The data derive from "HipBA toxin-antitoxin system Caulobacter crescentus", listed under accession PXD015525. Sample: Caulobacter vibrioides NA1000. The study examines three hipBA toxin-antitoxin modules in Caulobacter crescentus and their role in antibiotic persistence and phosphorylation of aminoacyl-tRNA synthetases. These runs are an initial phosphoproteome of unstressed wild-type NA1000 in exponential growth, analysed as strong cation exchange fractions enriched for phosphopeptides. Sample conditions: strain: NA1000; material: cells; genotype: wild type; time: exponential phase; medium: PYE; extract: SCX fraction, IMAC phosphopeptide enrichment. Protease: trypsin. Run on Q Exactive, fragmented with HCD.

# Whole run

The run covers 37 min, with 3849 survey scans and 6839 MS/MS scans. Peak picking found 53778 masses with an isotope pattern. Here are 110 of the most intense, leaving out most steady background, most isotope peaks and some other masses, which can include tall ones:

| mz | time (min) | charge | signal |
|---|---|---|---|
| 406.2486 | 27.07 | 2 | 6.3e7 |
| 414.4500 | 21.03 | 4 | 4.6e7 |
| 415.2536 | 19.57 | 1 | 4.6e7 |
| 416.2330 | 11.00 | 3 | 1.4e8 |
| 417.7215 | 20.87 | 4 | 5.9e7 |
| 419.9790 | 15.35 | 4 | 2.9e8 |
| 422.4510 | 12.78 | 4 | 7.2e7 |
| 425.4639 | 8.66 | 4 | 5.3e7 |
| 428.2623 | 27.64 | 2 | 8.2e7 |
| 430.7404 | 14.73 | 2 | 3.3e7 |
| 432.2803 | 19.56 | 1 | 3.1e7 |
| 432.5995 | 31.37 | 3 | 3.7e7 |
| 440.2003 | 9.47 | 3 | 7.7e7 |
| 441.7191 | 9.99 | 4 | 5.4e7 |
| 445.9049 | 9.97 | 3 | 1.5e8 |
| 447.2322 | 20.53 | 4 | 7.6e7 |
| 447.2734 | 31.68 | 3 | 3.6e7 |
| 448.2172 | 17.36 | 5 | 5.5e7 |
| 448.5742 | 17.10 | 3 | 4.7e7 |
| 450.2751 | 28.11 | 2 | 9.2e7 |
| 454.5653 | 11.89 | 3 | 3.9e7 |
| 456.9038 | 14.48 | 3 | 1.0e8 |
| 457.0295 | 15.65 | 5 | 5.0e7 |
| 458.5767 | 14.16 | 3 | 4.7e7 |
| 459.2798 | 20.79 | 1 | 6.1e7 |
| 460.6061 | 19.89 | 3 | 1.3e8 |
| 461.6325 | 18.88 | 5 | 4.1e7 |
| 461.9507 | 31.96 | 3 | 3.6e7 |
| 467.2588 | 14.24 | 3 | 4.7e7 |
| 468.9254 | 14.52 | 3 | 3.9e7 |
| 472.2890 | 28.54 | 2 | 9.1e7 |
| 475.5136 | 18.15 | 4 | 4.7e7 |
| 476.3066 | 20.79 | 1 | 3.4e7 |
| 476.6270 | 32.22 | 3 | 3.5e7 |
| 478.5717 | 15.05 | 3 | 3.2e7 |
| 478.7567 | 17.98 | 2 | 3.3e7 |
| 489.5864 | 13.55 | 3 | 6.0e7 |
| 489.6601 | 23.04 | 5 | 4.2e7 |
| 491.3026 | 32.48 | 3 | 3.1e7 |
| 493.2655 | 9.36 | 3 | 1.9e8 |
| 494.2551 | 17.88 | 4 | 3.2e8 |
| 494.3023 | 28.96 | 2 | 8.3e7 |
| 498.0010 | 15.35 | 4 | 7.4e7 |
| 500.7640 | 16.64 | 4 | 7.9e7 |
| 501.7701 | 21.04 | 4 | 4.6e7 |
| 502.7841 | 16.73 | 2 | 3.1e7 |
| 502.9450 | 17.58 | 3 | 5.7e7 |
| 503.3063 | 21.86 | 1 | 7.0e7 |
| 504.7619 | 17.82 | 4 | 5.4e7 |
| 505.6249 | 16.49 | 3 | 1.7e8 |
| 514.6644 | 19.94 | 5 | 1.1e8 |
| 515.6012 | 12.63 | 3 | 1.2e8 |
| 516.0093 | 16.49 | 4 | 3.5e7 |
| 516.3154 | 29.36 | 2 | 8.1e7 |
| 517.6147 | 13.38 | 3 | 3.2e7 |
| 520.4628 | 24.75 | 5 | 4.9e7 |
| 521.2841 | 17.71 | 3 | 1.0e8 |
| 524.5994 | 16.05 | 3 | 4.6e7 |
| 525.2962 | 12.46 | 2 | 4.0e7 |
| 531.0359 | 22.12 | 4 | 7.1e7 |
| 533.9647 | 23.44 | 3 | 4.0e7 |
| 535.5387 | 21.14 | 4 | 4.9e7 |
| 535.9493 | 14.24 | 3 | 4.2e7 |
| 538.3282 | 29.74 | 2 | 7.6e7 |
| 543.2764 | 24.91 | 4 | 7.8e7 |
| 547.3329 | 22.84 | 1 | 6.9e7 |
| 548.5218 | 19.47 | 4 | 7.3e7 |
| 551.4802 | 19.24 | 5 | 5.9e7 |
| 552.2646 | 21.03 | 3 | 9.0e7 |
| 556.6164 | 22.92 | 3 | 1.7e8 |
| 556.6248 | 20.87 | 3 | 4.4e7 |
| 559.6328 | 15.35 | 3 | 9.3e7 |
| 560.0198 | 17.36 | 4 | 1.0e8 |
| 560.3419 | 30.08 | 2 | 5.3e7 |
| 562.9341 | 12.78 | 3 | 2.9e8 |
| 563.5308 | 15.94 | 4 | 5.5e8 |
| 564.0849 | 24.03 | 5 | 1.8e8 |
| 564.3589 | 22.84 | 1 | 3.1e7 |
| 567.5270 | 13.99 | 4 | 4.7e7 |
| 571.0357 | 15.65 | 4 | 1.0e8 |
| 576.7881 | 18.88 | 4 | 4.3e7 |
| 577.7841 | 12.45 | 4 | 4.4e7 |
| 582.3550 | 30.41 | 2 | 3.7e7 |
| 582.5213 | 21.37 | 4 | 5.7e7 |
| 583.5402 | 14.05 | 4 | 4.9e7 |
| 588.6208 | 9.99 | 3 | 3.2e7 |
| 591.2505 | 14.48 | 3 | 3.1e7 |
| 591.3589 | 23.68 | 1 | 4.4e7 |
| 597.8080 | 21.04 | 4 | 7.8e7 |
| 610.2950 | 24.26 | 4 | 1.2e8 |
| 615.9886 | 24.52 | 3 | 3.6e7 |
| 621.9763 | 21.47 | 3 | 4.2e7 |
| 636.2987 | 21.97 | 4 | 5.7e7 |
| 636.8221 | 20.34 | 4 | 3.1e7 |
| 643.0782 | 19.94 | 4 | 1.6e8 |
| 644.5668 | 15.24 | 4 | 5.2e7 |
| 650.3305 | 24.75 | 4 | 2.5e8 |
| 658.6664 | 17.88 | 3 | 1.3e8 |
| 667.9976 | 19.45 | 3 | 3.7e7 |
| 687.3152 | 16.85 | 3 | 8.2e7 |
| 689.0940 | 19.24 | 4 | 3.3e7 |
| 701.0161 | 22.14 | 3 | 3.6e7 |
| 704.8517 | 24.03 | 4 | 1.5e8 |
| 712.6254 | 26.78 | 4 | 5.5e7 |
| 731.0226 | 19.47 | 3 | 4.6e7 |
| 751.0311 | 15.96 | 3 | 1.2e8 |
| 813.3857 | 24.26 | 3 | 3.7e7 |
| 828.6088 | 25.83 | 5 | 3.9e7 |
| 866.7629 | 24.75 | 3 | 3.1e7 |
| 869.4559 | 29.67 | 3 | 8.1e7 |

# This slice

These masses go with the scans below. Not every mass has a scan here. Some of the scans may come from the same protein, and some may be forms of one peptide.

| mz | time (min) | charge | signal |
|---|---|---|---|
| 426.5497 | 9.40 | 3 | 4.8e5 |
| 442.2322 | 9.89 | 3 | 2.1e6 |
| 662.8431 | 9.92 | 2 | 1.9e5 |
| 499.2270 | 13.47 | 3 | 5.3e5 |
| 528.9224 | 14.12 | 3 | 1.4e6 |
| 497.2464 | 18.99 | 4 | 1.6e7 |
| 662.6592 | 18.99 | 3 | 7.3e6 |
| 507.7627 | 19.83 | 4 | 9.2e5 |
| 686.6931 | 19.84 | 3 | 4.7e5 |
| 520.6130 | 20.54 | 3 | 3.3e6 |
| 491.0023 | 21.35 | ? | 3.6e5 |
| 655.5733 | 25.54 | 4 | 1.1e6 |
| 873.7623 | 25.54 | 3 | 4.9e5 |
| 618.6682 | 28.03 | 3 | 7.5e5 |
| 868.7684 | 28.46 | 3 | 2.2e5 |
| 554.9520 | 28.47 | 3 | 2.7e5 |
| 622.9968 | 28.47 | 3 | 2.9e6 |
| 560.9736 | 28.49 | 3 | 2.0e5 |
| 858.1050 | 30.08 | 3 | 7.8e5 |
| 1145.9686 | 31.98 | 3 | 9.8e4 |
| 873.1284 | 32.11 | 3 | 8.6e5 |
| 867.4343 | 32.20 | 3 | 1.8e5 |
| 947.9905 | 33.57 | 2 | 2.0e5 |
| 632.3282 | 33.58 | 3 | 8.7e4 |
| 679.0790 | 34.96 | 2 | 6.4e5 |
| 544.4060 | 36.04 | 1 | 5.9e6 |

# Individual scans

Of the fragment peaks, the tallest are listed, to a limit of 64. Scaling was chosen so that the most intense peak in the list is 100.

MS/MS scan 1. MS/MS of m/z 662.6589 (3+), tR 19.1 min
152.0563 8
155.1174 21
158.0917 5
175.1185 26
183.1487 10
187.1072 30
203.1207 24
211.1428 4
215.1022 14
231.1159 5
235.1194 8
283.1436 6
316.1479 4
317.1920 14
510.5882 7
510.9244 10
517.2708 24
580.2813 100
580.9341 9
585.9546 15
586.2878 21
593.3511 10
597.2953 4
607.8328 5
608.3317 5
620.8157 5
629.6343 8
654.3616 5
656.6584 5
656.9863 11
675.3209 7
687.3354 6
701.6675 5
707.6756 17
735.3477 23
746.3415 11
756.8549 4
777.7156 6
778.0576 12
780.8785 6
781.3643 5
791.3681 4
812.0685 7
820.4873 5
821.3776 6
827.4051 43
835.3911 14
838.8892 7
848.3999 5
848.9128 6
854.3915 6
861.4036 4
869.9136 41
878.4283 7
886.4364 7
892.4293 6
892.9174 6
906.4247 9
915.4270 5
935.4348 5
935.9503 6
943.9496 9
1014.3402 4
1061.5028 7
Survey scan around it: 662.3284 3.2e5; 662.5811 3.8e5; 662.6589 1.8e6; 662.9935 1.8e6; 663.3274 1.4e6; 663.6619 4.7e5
Putative peptide: VMPERVDAWRNDAEAAR - 0.99
Fragment assignments: y10++ (580.28), b7 (827.41), y15-NH3++ (869.91), internal-VD-CO (187.11), y1 (175.12), a2 (203.12), y5 (517.27), b12++ (735.35), y15+++ isotope (586.29), y15+++ (585.95), b14++ (835.39), internal-VD (215.10), y3 (317.19), precursor-NH3+++ (656.99), y7 (746.34), b16++ (906.42), y16++ (943.95), y16+++ (629.63), y15++ (878.43), y12++ (687.34), b2 (231.12), b10++ (620.82), y16-NH3++ (935.43), y1-NH3 (158.09), precursor-H2O+++ (656.66), internal-PERVD (597.30)

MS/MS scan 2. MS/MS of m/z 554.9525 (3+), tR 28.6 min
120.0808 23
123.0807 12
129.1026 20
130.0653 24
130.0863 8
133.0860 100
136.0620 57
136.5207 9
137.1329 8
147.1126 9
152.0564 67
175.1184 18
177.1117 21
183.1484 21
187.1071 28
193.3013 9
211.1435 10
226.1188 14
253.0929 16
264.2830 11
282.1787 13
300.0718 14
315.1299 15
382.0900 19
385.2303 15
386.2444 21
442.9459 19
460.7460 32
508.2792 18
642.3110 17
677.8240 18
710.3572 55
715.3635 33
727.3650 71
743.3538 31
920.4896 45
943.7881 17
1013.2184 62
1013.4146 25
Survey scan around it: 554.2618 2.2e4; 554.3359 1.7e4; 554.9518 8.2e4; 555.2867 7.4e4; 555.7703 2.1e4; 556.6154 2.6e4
Putative peptide: QRNWGTPLAMFVDK - 0.90
Fragment assignments: y6 (710.36), y8 (920.49), a6 (715.36), y8++ (460.75), b6 (743.35), imm. F (120.08), y1-H2O (129.10), y4 (508.28), b5 (642.31), internal-PLA (282.18), y1 (147.11), y1-NH3 (130.09)

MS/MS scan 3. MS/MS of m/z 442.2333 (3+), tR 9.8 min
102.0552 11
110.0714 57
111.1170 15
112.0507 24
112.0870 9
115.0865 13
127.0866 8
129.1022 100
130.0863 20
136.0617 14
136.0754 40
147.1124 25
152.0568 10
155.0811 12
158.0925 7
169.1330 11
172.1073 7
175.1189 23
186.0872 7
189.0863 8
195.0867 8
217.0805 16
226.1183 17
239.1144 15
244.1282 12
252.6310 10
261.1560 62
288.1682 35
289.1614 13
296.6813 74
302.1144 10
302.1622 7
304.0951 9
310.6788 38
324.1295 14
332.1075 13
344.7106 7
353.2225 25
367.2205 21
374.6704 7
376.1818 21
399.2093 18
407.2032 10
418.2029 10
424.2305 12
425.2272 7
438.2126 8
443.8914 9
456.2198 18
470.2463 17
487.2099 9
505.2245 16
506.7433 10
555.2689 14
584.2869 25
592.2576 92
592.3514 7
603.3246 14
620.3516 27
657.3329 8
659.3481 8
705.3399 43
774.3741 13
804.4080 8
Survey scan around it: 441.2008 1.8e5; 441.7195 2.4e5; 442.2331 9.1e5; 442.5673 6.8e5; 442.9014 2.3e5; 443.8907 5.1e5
Putative peptide: KTHGPVLSEDNK - 0.99
Fragment assignments: y1-H2O (129.10), y5 (592.26), y2 (261.16), imm. H (110.07), y6 (705.34), b6++ (310.68), b6 (620.35), y1 (147.11), y3 (376.18), b7++ (367.22), y1-NH3 (130.09), internal-SE (217.08), y4 (505.22), internal-TH (239.11), b6-NH3 (603.32), internal-SED (332.11), internal-GP (155.08), y2-NH3 (244.13), b4 (424.23), imm. E (102.06), b5-NH3++ (252.63), b4-NH3 (407.20), y4-H2O (487.21), internal-HG (195.09), internal-SE-CO (189.09), internal-GP-CO (127.09), y7 (804.41), a6 (592.35), b6-NH3++ (302.16)
Probable co-eluting peptide: RQGGANAPTHDQIENR, charge 4, m/z 441.72; its peaks: y1 (175.12), y2 (289.16), b4 (399.21), y3 (418.20), b5 (470.25), b6 (584.29), y5 (659.35), y6 (774.37)

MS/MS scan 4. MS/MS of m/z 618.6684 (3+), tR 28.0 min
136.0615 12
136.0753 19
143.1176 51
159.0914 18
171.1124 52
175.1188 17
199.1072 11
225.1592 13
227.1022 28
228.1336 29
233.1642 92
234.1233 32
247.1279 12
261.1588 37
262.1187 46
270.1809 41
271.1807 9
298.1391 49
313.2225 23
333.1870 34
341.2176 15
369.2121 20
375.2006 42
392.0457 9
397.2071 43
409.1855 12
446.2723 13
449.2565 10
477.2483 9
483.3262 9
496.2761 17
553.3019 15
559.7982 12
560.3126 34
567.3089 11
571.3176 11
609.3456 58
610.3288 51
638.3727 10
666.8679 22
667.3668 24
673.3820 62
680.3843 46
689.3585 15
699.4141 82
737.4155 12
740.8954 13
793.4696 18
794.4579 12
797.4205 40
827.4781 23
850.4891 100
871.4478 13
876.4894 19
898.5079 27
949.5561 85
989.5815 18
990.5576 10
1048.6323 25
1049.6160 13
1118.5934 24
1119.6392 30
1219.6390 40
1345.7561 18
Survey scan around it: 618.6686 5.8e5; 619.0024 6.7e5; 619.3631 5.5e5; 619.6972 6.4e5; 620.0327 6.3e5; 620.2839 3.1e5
Putative peptide: LFNFITGYAQPGRLEK - 0.99
Fragment assignments: a2 (233.16), y6 (699.41), y11++ (610.33), b3 (375.20), y11 (1219.64), y14++ (797.42), b2 (261.16), y8 (898.51), y12++ isotope (667.37), y10 (1118.59), y7 (827.48), y12++ (666.87), imm. Y (136.08), internal-FNF (409.19), y10++ (559.80)
Probable co-eluting peptide: GIVAGLPEAVVGIAPHSLR, charge 3, m/z 619.36; its peaks: b2 (171.11), y1 (175.12), b3 (270.18), b4 (341.22), y5 (609.35), y6 (680.38), b8 (737.42), y7 (793.47), y8 (850.49), y9 (949.56), y13 (1345.76)

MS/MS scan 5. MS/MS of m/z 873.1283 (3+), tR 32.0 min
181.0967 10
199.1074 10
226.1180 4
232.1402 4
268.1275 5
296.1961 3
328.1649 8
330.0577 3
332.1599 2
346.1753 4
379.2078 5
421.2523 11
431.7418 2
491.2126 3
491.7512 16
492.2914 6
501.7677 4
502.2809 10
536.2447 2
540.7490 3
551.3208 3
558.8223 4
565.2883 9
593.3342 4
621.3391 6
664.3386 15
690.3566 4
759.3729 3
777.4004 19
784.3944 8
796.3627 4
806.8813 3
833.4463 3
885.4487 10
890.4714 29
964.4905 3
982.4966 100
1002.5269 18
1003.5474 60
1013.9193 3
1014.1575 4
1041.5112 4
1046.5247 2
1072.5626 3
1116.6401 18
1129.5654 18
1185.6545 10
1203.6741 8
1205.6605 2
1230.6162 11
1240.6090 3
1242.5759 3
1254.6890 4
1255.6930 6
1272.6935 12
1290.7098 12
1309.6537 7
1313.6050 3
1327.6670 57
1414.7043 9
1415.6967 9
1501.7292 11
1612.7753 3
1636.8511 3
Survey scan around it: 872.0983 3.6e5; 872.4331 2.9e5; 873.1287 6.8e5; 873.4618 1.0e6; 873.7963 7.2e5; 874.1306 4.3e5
Putative peptide: AVLHPGDSILLSSPTFPTYEIFGR - 0.99
Fragment assignments: y8 (982.50), b10 (1003.55), y11 (1327.67), b9 (890.47), y9 (1129.57), b11 (1116.64), y8++ (491.75), y11++ (664.34), b13-H2O (1272.69), b13 (1290.71), b4 (421.25), y13 (1501.73), y10 (1230.62), b12-H2O (1185.65), b10++ (502.28), internal-PT-H2O (181.10), internal-PT (199.11), y7 (885.45), y9++ (565.29), y12 isotope (1415.70), y12 (1414.70), internal-PTF-H2O (328.16), b12 (1203.67), y6 (784.39), y11-H2O (1309.65), y4 (492.29), y5 (621.34), y3 (379.21), internal-PTF (346.18), b11++ (558.82), b12-H2O++ (593.33), b7 (690.36), y2 (232.14), internal-PTYE (491.21), y8-H2O (964.49), b8-H2O (759.37)

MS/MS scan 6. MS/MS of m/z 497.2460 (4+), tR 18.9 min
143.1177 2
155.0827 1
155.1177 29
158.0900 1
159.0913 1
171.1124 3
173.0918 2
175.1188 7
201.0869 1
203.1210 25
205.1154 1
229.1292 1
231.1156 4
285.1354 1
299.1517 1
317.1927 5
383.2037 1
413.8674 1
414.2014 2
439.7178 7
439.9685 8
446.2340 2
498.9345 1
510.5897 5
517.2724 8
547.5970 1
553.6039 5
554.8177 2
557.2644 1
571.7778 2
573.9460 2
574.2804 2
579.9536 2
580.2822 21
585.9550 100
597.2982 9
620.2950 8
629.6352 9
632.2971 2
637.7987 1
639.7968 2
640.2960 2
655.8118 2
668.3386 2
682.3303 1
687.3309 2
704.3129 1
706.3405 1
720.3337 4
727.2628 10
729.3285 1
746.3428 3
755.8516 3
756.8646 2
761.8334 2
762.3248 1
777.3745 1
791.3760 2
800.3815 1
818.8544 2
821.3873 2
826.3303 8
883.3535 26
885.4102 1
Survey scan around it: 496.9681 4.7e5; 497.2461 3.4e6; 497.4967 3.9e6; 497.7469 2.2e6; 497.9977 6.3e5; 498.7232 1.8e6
The same neutral mass as scan 1, in a different charge state and at about the same time. Recurring here: that scan's y1, y3, y5, y7, y10++, y12++, y15+++ and y16+++.
Putative peptide: VMPERVDAWRNDAEAAR - 0.99
Fragment assignments: y15+++ (585.96), a2 (203.12), y10++ (580.28), y16+++ (629.64), internal-PERVD (597.30), y15++++ isotope (439.97), y5 (517.27), y1 (175.12), y15++++ (439.72), y13+++ (510.59), y14+++ (553.60), y3 (317.19), b2 (231.12), y7 (746.34), y4 (446.23), internal-AE-CO (173.09), y13-NH3++ (756.86), y14-NH3++ (821.39), y12++ (687.33), internal-PERVDA (668.34), y6 (632.30), internal-AE (201.09), imm. W (159.09), b14+++ (557.26), y1-NH3 (158.09), y11++ (637.80), internal-PER (383.20), y2-NH3 (229.13), y8-NH3 (885.41)

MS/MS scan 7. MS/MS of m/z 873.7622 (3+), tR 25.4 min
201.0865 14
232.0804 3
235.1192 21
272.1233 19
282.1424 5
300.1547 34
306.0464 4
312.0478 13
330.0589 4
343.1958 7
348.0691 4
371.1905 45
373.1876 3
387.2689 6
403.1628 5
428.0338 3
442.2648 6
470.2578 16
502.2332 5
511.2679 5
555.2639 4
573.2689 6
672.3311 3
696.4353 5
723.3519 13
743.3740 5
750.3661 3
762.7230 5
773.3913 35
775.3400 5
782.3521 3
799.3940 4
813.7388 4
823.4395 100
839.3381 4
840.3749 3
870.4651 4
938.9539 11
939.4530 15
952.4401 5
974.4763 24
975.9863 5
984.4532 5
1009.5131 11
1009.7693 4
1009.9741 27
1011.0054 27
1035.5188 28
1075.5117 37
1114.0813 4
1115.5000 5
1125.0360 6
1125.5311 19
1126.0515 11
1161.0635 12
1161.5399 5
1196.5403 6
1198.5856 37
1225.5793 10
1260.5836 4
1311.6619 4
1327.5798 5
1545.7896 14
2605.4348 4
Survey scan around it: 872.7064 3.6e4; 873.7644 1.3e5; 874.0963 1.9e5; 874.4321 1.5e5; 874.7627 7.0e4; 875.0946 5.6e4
Putative peptide: VAEAVMAAMAEPHIYPDPHSDVLR - 0.99
Fragment assignments: y7 (823.44), b4 (371.19), y19++ (1075.51), y10 (1198.59), y13++ (773.39), b3 (300.15), y9 (1035.52), y18++ (1009.97), y17++ (974.48), internal-PH (235.12), internal-AEA (272.12), b5 (470.26), y16++ isotope (939.45), y13 (1545.79), internal-AE (201.09), y16++ (938.95), a4 (343.20), y3 (387.27), a5 (442.26), y20++ (1125.04), internal-PHIY (511.27), b3-H2O (282.14), internal-AMAE (403.16), b8 (743.37), y11 (1311.66), y23++ (1260.58), internal-AVMA (373.19), b7 (672.33)

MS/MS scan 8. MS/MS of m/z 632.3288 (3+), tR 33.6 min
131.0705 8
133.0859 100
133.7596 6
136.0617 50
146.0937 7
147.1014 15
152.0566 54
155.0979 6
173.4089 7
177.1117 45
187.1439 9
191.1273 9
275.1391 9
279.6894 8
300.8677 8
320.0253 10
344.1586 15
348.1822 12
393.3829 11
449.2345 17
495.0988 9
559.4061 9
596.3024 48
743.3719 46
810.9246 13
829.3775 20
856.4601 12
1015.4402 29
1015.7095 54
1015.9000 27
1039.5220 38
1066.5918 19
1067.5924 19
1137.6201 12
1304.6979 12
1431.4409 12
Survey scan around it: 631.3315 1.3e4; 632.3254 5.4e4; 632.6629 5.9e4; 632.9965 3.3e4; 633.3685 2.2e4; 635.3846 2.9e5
Putative peptide: [+27.9949]-VFSASTHAPLLFFTSGGK - 0.35
Fragment assignments: y6 (596.30), y7 (743.37), b10 (1039.52), b8 (829.38), y10 isotope (1067.59), y10 (1066.59), y5 (449.23), b3-H2O (344.16), y16++ (810.92), y11 (1137.62), y8 (856.46), y4 (348.18), b2 (275.14)

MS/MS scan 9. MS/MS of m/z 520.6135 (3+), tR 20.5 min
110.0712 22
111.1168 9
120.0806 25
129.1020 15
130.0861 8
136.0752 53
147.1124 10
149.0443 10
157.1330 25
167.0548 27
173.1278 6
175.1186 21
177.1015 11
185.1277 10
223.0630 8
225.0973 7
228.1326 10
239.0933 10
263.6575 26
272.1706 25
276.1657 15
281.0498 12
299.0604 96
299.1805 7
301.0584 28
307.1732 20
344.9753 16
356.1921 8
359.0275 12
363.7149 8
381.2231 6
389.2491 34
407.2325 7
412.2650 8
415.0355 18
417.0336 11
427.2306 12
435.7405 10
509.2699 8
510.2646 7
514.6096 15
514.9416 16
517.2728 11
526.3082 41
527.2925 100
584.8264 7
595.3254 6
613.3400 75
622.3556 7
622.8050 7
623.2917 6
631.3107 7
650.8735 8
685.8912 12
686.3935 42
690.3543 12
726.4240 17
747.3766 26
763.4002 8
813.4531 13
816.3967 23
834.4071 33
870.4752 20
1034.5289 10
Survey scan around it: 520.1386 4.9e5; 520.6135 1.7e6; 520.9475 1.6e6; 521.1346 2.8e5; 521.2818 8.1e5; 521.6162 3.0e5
Putative peptide: RAALDYGSLSHLTR - 0.99
Fragment assignments: b5 (527.29), y5 (613.34), imm. Y (136.08), y4 (526.31), y3 (389.25), b8 (834.41), b7 (747.38), y4++ (263.66), internal-AL-CO (157.13), b8-H2O (816.40), imm. H (110.07), y1 (175.12), y5++ (307.17), y8 (870.48), y6 (726.42), precursor-NH3+++ (514.94), precursor-H2O+++ (514.61), y2 (276.17), y7 (813.45), y8-NH3++ (427.23), b6 (690.35), y9++ (517.27), y8++ (435.74), internal-AL (185.13), b10 (1034.53), b4 (412.27), y6++ (363.71), b5-NH3 (510.26), y7++ (407.23), internal-SH (225.10), b3 (299.18), y5-H2O (595.33)

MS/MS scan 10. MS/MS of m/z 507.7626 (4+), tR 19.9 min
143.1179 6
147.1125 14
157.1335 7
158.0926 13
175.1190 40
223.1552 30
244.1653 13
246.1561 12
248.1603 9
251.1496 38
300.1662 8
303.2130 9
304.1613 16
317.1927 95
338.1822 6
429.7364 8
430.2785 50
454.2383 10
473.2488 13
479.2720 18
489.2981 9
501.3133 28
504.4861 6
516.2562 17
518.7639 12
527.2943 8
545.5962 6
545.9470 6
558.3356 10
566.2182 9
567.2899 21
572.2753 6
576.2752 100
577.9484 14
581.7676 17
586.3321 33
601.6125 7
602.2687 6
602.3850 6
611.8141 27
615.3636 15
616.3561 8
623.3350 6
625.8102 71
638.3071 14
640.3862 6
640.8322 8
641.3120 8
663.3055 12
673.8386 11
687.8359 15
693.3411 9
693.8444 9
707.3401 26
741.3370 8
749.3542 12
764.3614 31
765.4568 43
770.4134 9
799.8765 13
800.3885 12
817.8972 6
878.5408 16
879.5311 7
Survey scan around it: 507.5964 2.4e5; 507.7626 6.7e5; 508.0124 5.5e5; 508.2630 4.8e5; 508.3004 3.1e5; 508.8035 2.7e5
Putative peptide: GRTASIPSHEDVYNAIAAR - 0.99
Fragment assignments: b11++ (576.28), y3 (317.19), b12++ (625.81), y4 (430.28), y1 (175.12), b6 (586.33), b14++ (764.36), y5 (501.31), b13++ (707.34), y6 (615.36), b5 (473.25), b3++ (158.09), b15++ (799.88), y2 (246.16), b10++ (518.76), a6 (558.34), b9++ (454.24), internal-PSHED (566.22), b8 (770.41), y3-NH3 (300.17)
Probable co-eluting peptide: HLYLLQTK, charge 2, m/z 508.30; its peaks: y1 (147.11), y2 (248.16), b2 (251.15), b4 (527.29), y5 (602.39), b5 (640.39), y7 (878.54)

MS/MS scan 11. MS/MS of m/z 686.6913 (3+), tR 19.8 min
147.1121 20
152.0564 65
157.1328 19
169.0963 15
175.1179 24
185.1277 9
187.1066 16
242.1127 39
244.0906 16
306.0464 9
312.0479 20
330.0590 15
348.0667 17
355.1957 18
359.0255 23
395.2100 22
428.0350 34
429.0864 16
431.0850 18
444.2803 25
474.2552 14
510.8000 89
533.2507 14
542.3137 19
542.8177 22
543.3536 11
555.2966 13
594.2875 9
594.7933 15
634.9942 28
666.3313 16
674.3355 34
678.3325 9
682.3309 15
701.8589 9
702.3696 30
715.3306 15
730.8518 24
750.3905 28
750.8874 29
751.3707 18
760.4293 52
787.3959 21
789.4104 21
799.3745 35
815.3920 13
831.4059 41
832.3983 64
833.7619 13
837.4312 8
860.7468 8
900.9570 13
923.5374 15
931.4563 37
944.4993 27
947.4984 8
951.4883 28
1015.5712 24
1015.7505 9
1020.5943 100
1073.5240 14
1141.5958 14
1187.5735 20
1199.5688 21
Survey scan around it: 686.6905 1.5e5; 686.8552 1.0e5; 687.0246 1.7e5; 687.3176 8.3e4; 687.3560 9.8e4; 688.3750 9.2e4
Putative peptide: GVTQVIHYDEGVGTGRLEK - 0.90
Fragment assignments: y7 (760.43), y17++ (951.49), y13++ (730.85), b11 (1199.57), y14++ (787.40), y1 (147.11), y16++ (900.96), b13++ (678.33)

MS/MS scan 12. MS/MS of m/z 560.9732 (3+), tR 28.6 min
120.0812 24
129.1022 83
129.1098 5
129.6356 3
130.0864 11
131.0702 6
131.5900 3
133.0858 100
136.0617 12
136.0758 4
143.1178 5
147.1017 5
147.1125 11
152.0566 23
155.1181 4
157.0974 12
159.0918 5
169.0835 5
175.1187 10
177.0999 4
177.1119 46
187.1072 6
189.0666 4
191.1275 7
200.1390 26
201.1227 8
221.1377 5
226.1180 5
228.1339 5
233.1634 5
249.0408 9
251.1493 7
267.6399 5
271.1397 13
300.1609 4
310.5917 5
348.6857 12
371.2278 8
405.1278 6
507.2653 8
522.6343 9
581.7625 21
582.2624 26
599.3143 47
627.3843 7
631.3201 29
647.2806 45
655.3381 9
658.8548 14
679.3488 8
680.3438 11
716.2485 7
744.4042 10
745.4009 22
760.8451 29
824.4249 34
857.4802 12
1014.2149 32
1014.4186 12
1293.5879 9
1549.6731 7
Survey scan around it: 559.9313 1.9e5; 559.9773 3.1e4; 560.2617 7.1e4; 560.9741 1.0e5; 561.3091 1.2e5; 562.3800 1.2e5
Putative peptide: DVRDLPQIIHEAFK - 0.99
Fragment assignments: y1-H2O (129.10), b5 (599.31), b7 (824.42), y5 (631.32), imm. F (120.08), b11++ (658.85), b6++ (348.69), y7 (857.48), y1 (147.11), y1-NH3 (130.09), y6 (744.40), y13+++ (522.63), a2 (187.11), b5++ (300.16), b3-H2O++ (177.10)

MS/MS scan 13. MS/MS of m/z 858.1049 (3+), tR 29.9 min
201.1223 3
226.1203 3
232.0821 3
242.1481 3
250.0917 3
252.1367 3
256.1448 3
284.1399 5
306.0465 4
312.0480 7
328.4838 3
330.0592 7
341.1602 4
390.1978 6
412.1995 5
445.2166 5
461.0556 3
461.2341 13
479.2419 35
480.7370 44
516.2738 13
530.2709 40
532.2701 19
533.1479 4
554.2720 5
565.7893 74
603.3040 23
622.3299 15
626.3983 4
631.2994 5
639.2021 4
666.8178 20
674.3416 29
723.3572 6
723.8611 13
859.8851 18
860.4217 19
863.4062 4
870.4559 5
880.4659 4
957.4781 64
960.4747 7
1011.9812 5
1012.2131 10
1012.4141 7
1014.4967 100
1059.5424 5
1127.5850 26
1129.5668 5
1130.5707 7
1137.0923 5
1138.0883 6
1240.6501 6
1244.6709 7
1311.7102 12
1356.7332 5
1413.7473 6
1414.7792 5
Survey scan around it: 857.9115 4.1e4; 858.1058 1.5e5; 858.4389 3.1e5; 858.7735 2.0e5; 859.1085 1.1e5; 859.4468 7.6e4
Putative peptide: SDPPGFPHQQAVALLGPWAAAAAGDK - 0.90
Fragment assignments: y11 (1014.50), y10 (957.48), y10++ (479.24), y8 (674.34), y12 (1127.59), y7 (603.30), b13++ (666.82), y6 (532.27), y9 (860.42), y5 (461.23), y14 (1311.71), b14++ (723.36), y4 (390.20), y13 (1240.65), internal-GPWA (412.20), b12++ (631.30), y23++ (1137.09), internal-PW (284.14), internal-GPW (341.16), internal-PW-CO (256.14), internal-AVA (242.15)

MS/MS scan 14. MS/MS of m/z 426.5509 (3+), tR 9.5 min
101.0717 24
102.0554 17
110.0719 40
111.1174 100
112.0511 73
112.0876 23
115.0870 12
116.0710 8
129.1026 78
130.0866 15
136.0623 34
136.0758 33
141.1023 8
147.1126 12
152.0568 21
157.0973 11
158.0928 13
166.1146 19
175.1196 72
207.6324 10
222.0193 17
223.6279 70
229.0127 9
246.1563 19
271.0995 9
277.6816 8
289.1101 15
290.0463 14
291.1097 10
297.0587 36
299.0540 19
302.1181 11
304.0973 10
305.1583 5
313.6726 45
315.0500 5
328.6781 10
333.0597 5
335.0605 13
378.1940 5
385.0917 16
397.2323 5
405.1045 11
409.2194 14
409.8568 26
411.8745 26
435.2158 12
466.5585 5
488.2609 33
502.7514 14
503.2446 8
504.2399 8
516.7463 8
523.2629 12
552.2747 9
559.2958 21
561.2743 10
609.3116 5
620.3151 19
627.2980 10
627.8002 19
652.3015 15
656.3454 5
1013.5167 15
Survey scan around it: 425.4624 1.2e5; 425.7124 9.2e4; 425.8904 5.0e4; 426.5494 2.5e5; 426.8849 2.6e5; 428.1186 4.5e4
Putative peptide: TRRPDENYAR - 0.99
Fragment assignments: y1 (175.12), b5++ (313.67), imm. Y (136.08), imm. R-NH3 (112.09), y2 (246.16), imm. E (102.06), y5 (652.30), y3 (409.22), y1-NH3 (158.09), b7++ (435.22), y4 (523.26), b3++ (207.63), b8++ (516.75), b6++ (378.19), b5-NH3 (609.31), b5-NH3++ (305.16), b3-NH3 (397.23)
Probable co-eluting peptide: VTGHGPAPAGGGAAR, charge 3, m/z 425.89; its peaks: y6 (488.26), y7 (559.30), b7 (620.32), y8 (656.35)

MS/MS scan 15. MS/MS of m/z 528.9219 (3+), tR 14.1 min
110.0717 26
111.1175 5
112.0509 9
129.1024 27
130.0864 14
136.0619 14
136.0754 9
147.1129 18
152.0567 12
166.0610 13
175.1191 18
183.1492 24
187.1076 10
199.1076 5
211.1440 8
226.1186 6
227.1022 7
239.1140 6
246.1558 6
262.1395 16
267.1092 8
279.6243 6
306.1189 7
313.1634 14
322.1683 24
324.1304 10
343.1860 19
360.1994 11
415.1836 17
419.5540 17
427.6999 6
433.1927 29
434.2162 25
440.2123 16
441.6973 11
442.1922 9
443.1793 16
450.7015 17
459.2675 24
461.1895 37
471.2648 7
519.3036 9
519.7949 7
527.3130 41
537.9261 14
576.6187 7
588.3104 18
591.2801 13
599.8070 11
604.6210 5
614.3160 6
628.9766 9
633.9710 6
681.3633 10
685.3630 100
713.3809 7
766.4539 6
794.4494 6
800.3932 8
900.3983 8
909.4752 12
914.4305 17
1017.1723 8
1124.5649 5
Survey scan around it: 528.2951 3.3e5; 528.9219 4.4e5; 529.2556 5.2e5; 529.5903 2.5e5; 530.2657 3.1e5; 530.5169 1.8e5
Putative peptide: [+27.9949]-HTGHPLNDPEVNAR - 0.90
Fragment assignments: y6 (685.36), b4 (461.19), a4 (433.19), imm. H (110.07), internal-PL-CO (183.15), y4 (459.27), y6++ (343.19), y1 (175.12), y5 (588.31), y8 (914.43), b8++ (450.70), internal-PLND (440.21), b4-H2O (443.18), b1 (166.06), y3 (360.20), b8-H2O++ (441.70), b3 (324.13), b8-NH3++ (442.19), internal-PL (211.14), y7 (800.39), b8 (900.40), b2 (267.11), internal-PE (227.10), b3-H2O (306.12), b5++ (279.62), a2 (239.11), y2 (246.16), internal-PE-CO (199.11), y10 (1124.56)

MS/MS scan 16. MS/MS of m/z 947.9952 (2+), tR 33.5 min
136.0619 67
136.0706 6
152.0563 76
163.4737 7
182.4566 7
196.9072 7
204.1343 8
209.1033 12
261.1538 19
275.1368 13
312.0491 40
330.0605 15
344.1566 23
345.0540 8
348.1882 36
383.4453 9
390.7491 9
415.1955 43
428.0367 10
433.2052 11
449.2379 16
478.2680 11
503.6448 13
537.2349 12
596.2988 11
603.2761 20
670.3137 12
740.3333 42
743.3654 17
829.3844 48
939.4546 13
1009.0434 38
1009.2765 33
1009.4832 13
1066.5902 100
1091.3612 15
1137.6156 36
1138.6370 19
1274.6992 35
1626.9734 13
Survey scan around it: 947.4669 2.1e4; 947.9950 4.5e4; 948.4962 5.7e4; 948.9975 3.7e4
Putative peptide: [+27.9949]-VFSASTHAPLLFFTSGGK - 0.85
Fragment assignments: y10 (1066.59), b8 (829.38), b4-H2O (415.20), b7-H2O (740.33), y11 (1137.62), y4 (348.19), y12 (1274.70), b3-H2O (344.16), b6-H2O (603.28), y3 (261.15), y7 (743.37), y5 (449.24), b2 (275.14), internal-HA (209.10), b4 (433.21), y6 (596.30), y2 (204.13)

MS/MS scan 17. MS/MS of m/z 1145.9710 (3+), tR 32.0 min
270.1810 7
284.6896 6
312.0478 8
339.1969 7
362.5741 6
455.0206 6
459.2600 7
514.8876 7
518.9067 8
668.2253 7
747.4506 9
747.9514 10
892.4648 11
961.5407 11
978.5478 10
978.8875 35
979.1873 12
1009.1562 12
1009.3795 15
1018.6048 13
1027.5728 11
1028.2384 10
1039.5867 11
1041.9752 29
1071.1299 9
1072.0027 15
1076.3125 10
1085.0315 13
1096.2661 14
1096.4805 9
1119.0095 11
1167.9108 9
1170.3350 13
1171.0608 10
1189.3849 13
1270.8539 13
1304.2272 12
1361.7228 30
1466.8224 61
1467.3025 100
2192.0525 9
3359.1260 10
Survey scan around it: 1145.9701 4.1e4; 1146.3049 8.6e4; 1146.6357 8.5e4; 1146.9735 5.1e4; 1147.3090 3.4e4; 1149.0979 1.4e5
Putative peptide: LVGSFPIDESDQILLVTDQGQLIRVPVSQIR - 0.60
Fragment assignments: b27++ (1467.30), y26++ (1466.82), y23++ (1304.23), y13++ isotope (747.95), y13++ (747.45), b3 (270.18)

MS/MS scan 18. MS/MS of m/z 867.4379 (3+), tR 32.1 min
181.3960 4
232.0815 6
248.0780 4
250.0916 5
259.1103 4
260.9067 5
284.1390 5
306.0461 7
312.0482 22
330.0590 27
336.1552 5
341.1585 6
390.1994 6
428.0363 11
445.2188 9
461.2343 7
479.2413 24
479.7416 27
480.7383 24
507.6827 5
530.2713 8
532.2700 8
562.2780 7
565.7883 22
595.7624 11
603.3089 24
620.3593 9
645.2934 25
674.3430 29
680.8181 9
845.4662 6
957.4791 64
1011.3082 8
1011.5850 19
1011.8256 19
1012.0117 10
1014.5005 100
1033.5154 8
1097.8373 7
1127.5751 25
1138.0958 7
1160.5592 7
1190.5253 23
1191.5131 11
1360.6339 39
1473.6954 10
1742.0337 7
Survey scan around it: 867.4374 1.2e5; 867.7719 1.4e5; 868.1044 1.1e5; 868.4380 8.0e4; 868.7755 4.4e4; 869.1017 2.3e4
Putative peptide: no peptide assigned

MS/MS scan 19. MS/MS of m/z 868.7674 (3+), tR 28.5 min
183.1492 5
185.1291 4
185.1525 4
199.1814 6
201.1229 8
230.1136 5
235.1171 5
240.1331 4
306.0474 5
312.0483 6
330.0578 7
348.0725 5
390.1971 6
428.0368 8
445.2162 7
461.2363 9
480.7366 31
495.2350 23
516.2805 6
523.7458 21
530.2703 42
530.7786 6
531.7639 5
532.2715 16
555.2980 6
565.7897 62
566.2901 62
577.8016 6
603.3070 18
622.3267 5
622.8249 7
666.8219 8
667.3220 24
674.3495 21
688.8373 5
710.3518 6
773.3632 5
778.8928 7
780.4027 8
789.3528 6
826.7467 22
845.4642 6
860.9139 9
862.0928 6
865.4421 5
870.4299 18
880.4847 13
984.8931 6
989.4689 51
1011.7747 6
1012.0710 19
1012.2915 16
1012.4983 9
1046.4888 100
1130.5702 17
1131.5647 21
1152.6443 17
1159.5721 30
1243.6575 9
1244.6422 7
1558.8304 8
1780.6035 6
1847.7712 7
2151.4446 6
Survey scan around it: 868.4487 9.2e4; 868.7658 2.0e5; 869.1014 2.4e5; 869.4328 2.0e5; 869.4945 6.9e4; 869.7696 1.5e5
Putative peptide: SDPPGFPHQQAVALLGPW[+31.9898]AAAAAGDK - 0.40
Fragment assignments: y11 (1046.49), y10 (989.47), y12 (1159.57), y10++ (495.24), y8 (674.35), y11++ (523.75), y7 (603.31), y6 (532.27), y5 (461.24), b13++ (666.82), y4 (390.20)

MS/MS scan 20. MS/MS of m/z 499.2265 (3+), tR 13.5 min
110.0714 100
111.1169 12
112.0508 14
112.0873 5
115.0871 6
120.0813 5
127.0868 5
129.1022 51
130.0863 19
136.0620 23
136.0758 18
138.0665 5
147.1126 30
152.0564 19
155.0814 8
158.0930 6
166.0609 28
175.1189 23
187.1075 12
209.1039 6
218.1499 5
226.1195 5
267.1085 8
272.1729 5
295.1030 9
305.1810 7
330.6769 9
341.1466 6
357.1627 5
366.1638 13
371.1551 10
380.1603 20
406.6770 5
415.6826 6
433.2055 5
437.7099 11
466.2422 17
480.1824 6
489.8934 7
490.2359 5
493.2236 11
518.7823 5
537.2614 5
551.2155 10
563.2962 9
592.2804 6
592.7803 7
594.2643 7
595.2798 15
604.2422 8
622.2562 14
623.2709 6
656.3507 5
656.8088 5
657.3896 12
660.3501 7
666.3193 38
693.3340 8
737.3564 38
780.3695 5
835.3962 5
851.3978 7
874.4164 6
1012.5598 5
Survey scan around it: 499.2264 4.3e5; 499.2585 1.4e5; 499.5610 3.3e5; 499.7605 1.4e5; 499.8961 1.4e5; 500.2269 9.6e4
Putative peptide: [+27.9949]-HEQGAAHAAEGYAR - 0.80
Fragment assignments: imm. H (110.07), y7 (737.36), y6 (666.32), b1 (166.06), y1 (175.12), b7++ (380.16), imm. Y (136.08), y4 (466.24), y5 (595.28), b6 (622.26), y8++ (437.71), precursor-H2O+++ (493.22), b5 (551.22), b7-H2O++ (371.16), b2 (295.10), a2 (267.11), b6-H2O (604.24), y12-NH3++ (592.78), a6 (594.26), y8 (874.42), b4 (480.18), y12-H2O++ (592.28), internal-AH (209.10), b8++ (415.68), y1-NH3 (158.09), y11++ (537.26), imm. R-NH3 (112.09), a1 (138.07), b8-H2O++ (406.68), y13-H2O++ (656.81)

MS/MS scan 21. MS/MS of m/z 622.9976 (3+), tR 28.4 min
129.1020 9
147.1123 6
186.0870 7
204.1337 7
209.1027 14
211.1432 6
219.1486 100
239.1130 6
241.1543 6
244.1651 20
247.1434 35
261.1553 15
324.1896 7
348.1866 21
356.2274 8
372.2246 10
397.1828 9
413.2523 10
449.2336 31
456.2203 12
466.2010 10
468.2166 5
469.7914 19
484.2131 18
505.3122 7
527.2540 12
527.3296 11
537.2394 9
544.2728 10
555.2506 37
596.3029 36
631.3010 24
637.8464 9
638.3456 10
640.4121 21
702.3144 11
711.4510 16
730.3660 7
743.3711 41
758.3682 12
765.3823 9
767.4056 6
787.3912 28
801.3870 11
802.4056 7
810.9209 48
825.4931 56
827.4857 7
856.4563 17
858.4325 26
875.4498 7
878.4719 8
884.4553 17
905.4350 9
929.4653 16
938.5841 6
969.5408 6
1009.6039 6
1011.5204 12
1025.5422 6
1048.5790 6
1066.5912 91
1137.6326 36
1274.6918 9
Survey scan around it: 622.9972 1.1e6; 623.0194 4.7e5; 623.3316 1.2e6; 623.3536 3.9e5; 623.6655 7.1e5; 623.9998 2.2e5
Relative to scan 16, this peptide measures about 28.00 Da lighter. Recurring here: scan 16's y3, y4, y5, y6, y7, y10, y11 and y12. Shifted by that mass: that scan's b8 to 801.39.
Putative peptide: VFSASTHAPLLFFTSGGK - 0.99
Fragment assignments: a2 (219.15), y10 (1066.59), y16++ (810.92), y7 (743.37), y6 (596.30), y11 (1137.63), b2 (247.14), y5 (449.23), y4 (348.19), y8 (856.46), y17++ (884.46), y3 (261.16), internal-HA (209.10), b10 (1011.52), b8 (801.39), y12++ isotope (638.35), y12++ (637.85), y1-H2O (129.10), y12 (1274.69), internal-ASTH (397.18), y2 (204.13), y17-H2O++ (875.45), y16-NH3++ (802.41), internal-PL (211.14), y1 (147.11), y15++ (767.41), y9 (969.54), internal-TH (239.11), y10-H2O (1048.58)
Probable co-eluting peptide: RLASVIANLAAGVSGDGAPK, charge 3, m/z 623.02; its peaks: y2 (244.17), y4 (372.22), b5 (527.33), y6 (544.27), y7 (631.30), b6 (640.41), b7 (711.45), y9 (787.39), b8 (825.49), y10 (858.43), y11 (929.47)

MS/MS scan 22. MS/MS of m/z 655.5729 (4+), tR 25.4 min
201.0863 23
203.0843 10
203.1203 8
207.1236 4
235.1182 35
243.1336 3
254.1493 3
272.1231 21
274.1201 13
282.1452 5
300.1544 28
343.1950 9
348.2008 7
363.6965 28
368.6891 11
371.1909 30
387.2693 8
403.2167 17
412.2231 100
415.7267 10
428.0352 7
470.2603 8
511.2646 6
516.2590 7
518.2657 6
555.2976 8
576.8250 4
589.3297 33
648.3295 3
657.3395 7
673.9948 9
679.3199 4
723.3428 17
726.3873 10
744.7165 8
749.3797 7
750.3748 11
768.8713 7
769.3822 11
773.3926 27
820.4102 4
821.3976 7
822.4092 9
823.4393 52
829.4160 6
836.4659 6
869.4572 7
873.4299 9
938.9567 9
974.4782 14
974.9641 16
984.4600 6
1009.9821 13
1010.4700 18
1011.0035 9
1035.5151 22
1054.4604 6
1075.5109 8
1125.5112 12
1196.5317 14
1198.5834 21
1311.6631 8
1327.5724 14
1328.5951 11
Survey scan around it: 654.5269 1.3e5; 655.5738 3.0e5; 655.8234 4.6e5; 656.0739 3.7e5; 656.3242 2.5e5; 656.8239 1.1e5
The same neutral mass as scan 7, at another charge and at about the same time. The peaks in common include that scan's y9, y10, y11, y13++, y16++, y17++, y18++ and y19++.
Putative peptide: VAEAVMAAMAEPHIYPDPHSDVLR - 0.99
Fragment assignments: y7++ (412.22), y7 (823.44), internal-PH (235.12), y5 (589.33), b4 (371.19), y6++ (363.70), b3 (300.15), y13++ (773.39), internal-AE (201.09), y9 (1035.52), y10 (1198.58), internal-AEA (272.12), internal-PHIYPD (723.34), y7-H2O++ (403.22), y17++ (974.48), internal-MAA (274.12), y18++ (1009.98), y6 (726.39), internal-MA (203.08), y16++ (938.96), a4 (343.20), y15++ (873.43), y3 (387.27), b5 (470.26), y19++ (1075.51), y11 (1311.66), internal-PHI (348.20), y9++ (518.27), internal-PHIY (511.26), b3-H2O (282.15), internal-PH-CO (207.12)

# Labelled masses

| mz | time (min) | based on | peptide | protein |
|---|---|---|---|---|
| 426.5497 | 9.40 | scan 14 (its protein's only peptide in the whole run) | TRRPDENYAR | DUF1800 domain-containing protein (A0A0H3CAT6) (rests on one peptide) |
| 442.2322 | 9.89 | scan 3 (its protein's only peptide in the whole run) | KTHGPVLSEDNK | nuoD (rests on one peptide) |
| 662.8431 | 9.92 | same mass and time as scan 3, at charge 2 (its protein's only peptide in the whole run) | KTHGPVLSEDNK | nuoD (rests on one peptide) |
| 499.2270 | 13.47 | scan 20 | [+27.9949]-HEQGAAHAAEGYAR (uncertain) | Acetolactate synthase (A0A0H3CA17), if the peptide is right |
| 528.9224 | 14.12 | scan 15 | [+27.9949]-HTGHPLNDPEVNAR | ileS |
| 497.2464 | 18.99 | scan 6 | VMPERVDAWRNDAEAAR | ileS |
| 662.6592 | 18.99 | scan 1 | VMPERVDAWRNDAEAAR | ileS |
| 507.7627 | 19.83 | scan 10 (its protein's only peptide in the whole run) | GRTASIPSHEDVYNAIAAR | GntR-family transcriptional regulator (A0A0H3C5M5) (rests on one peptide) |
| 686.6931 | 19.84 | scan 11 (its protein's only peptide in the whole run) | GVTQVIHYDEGVGTGRLEK | Potassium binding protein Kbp (A0A0H3C9Z0) (rests on one peptide) |
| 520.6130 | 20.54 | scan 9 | RAALDYGSLSHLTR | trmL |
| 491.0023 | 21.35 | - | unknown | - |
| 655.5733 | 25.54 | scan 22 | VAEAVMAAMAEPHIYPDPHSDVLR | hisC2 |
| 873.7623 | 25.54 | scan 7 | VAEAVMAAMAEPHIYPDPHSDVLR | hisC2 |
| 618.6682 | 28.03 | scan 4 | LFNFITGYAQPGRLEK | ppk1 |
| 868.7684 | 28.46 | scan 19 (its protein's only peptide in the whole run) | SDPPGFPHQQAVALLGPW[+31.9898]AAAAAGDK (only a guess) | Tetratricopeptide repeat family protein (A0A0H3C996), if the peptide is right (rests on one peptide) |
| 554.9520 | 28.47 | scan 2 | QRNWGTPLAMFVDK | ileS |
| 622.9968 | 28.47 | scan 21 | VFSASTHAPLLFFTSGGK | gyrA |
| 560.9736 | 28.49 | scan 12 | DVRDLPQIIHEAFK | Acetolactate synthase (A0A0H3CA17) |
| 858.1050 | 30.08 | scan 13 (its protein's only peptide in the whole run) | SDPPGFPHQQAVALLGPWAAAAAGDK | Tetratricopeptide repeat family protein (A0A0H3C996) (rests on one peptide) |
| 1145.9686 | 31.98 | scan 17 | LVGSFPIDESDQILLVTDQGQLIRVPVSQIR (uncertain) | gyrA, if the peptide is right |
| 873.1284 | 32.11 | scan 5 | AVLHPGDSILLSSPTFPTYEIFGR | hisC2 |
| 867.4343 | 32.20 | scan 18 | unknown | - |
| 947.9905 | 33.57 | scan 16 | [+27.9949]-VFSASTHAPLLFFTSGGK | gyrA |
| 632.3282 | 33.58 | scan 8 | [+27.9949]-VFSASTHAPLLFFTSGGK (only a guess) | gyrA, if the peptide is right |
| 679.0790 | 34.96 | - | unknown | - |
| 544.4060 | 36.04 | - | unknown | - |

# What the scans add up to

- Scans 1, 2, 6 and 15: 3 peptides of Isoleucine--tRNA ligase (ileS, Q9AAA5). These scans cover residues 508-535 and 829-845 of its 969 residues.
- Scans 5, 7 and 22: 2 peptides of Histidinol-phosphate aminotransferase 2 (hisC2, Q9A5B6). These scans cover residues 66-89 and 119-142 of its 378 residues.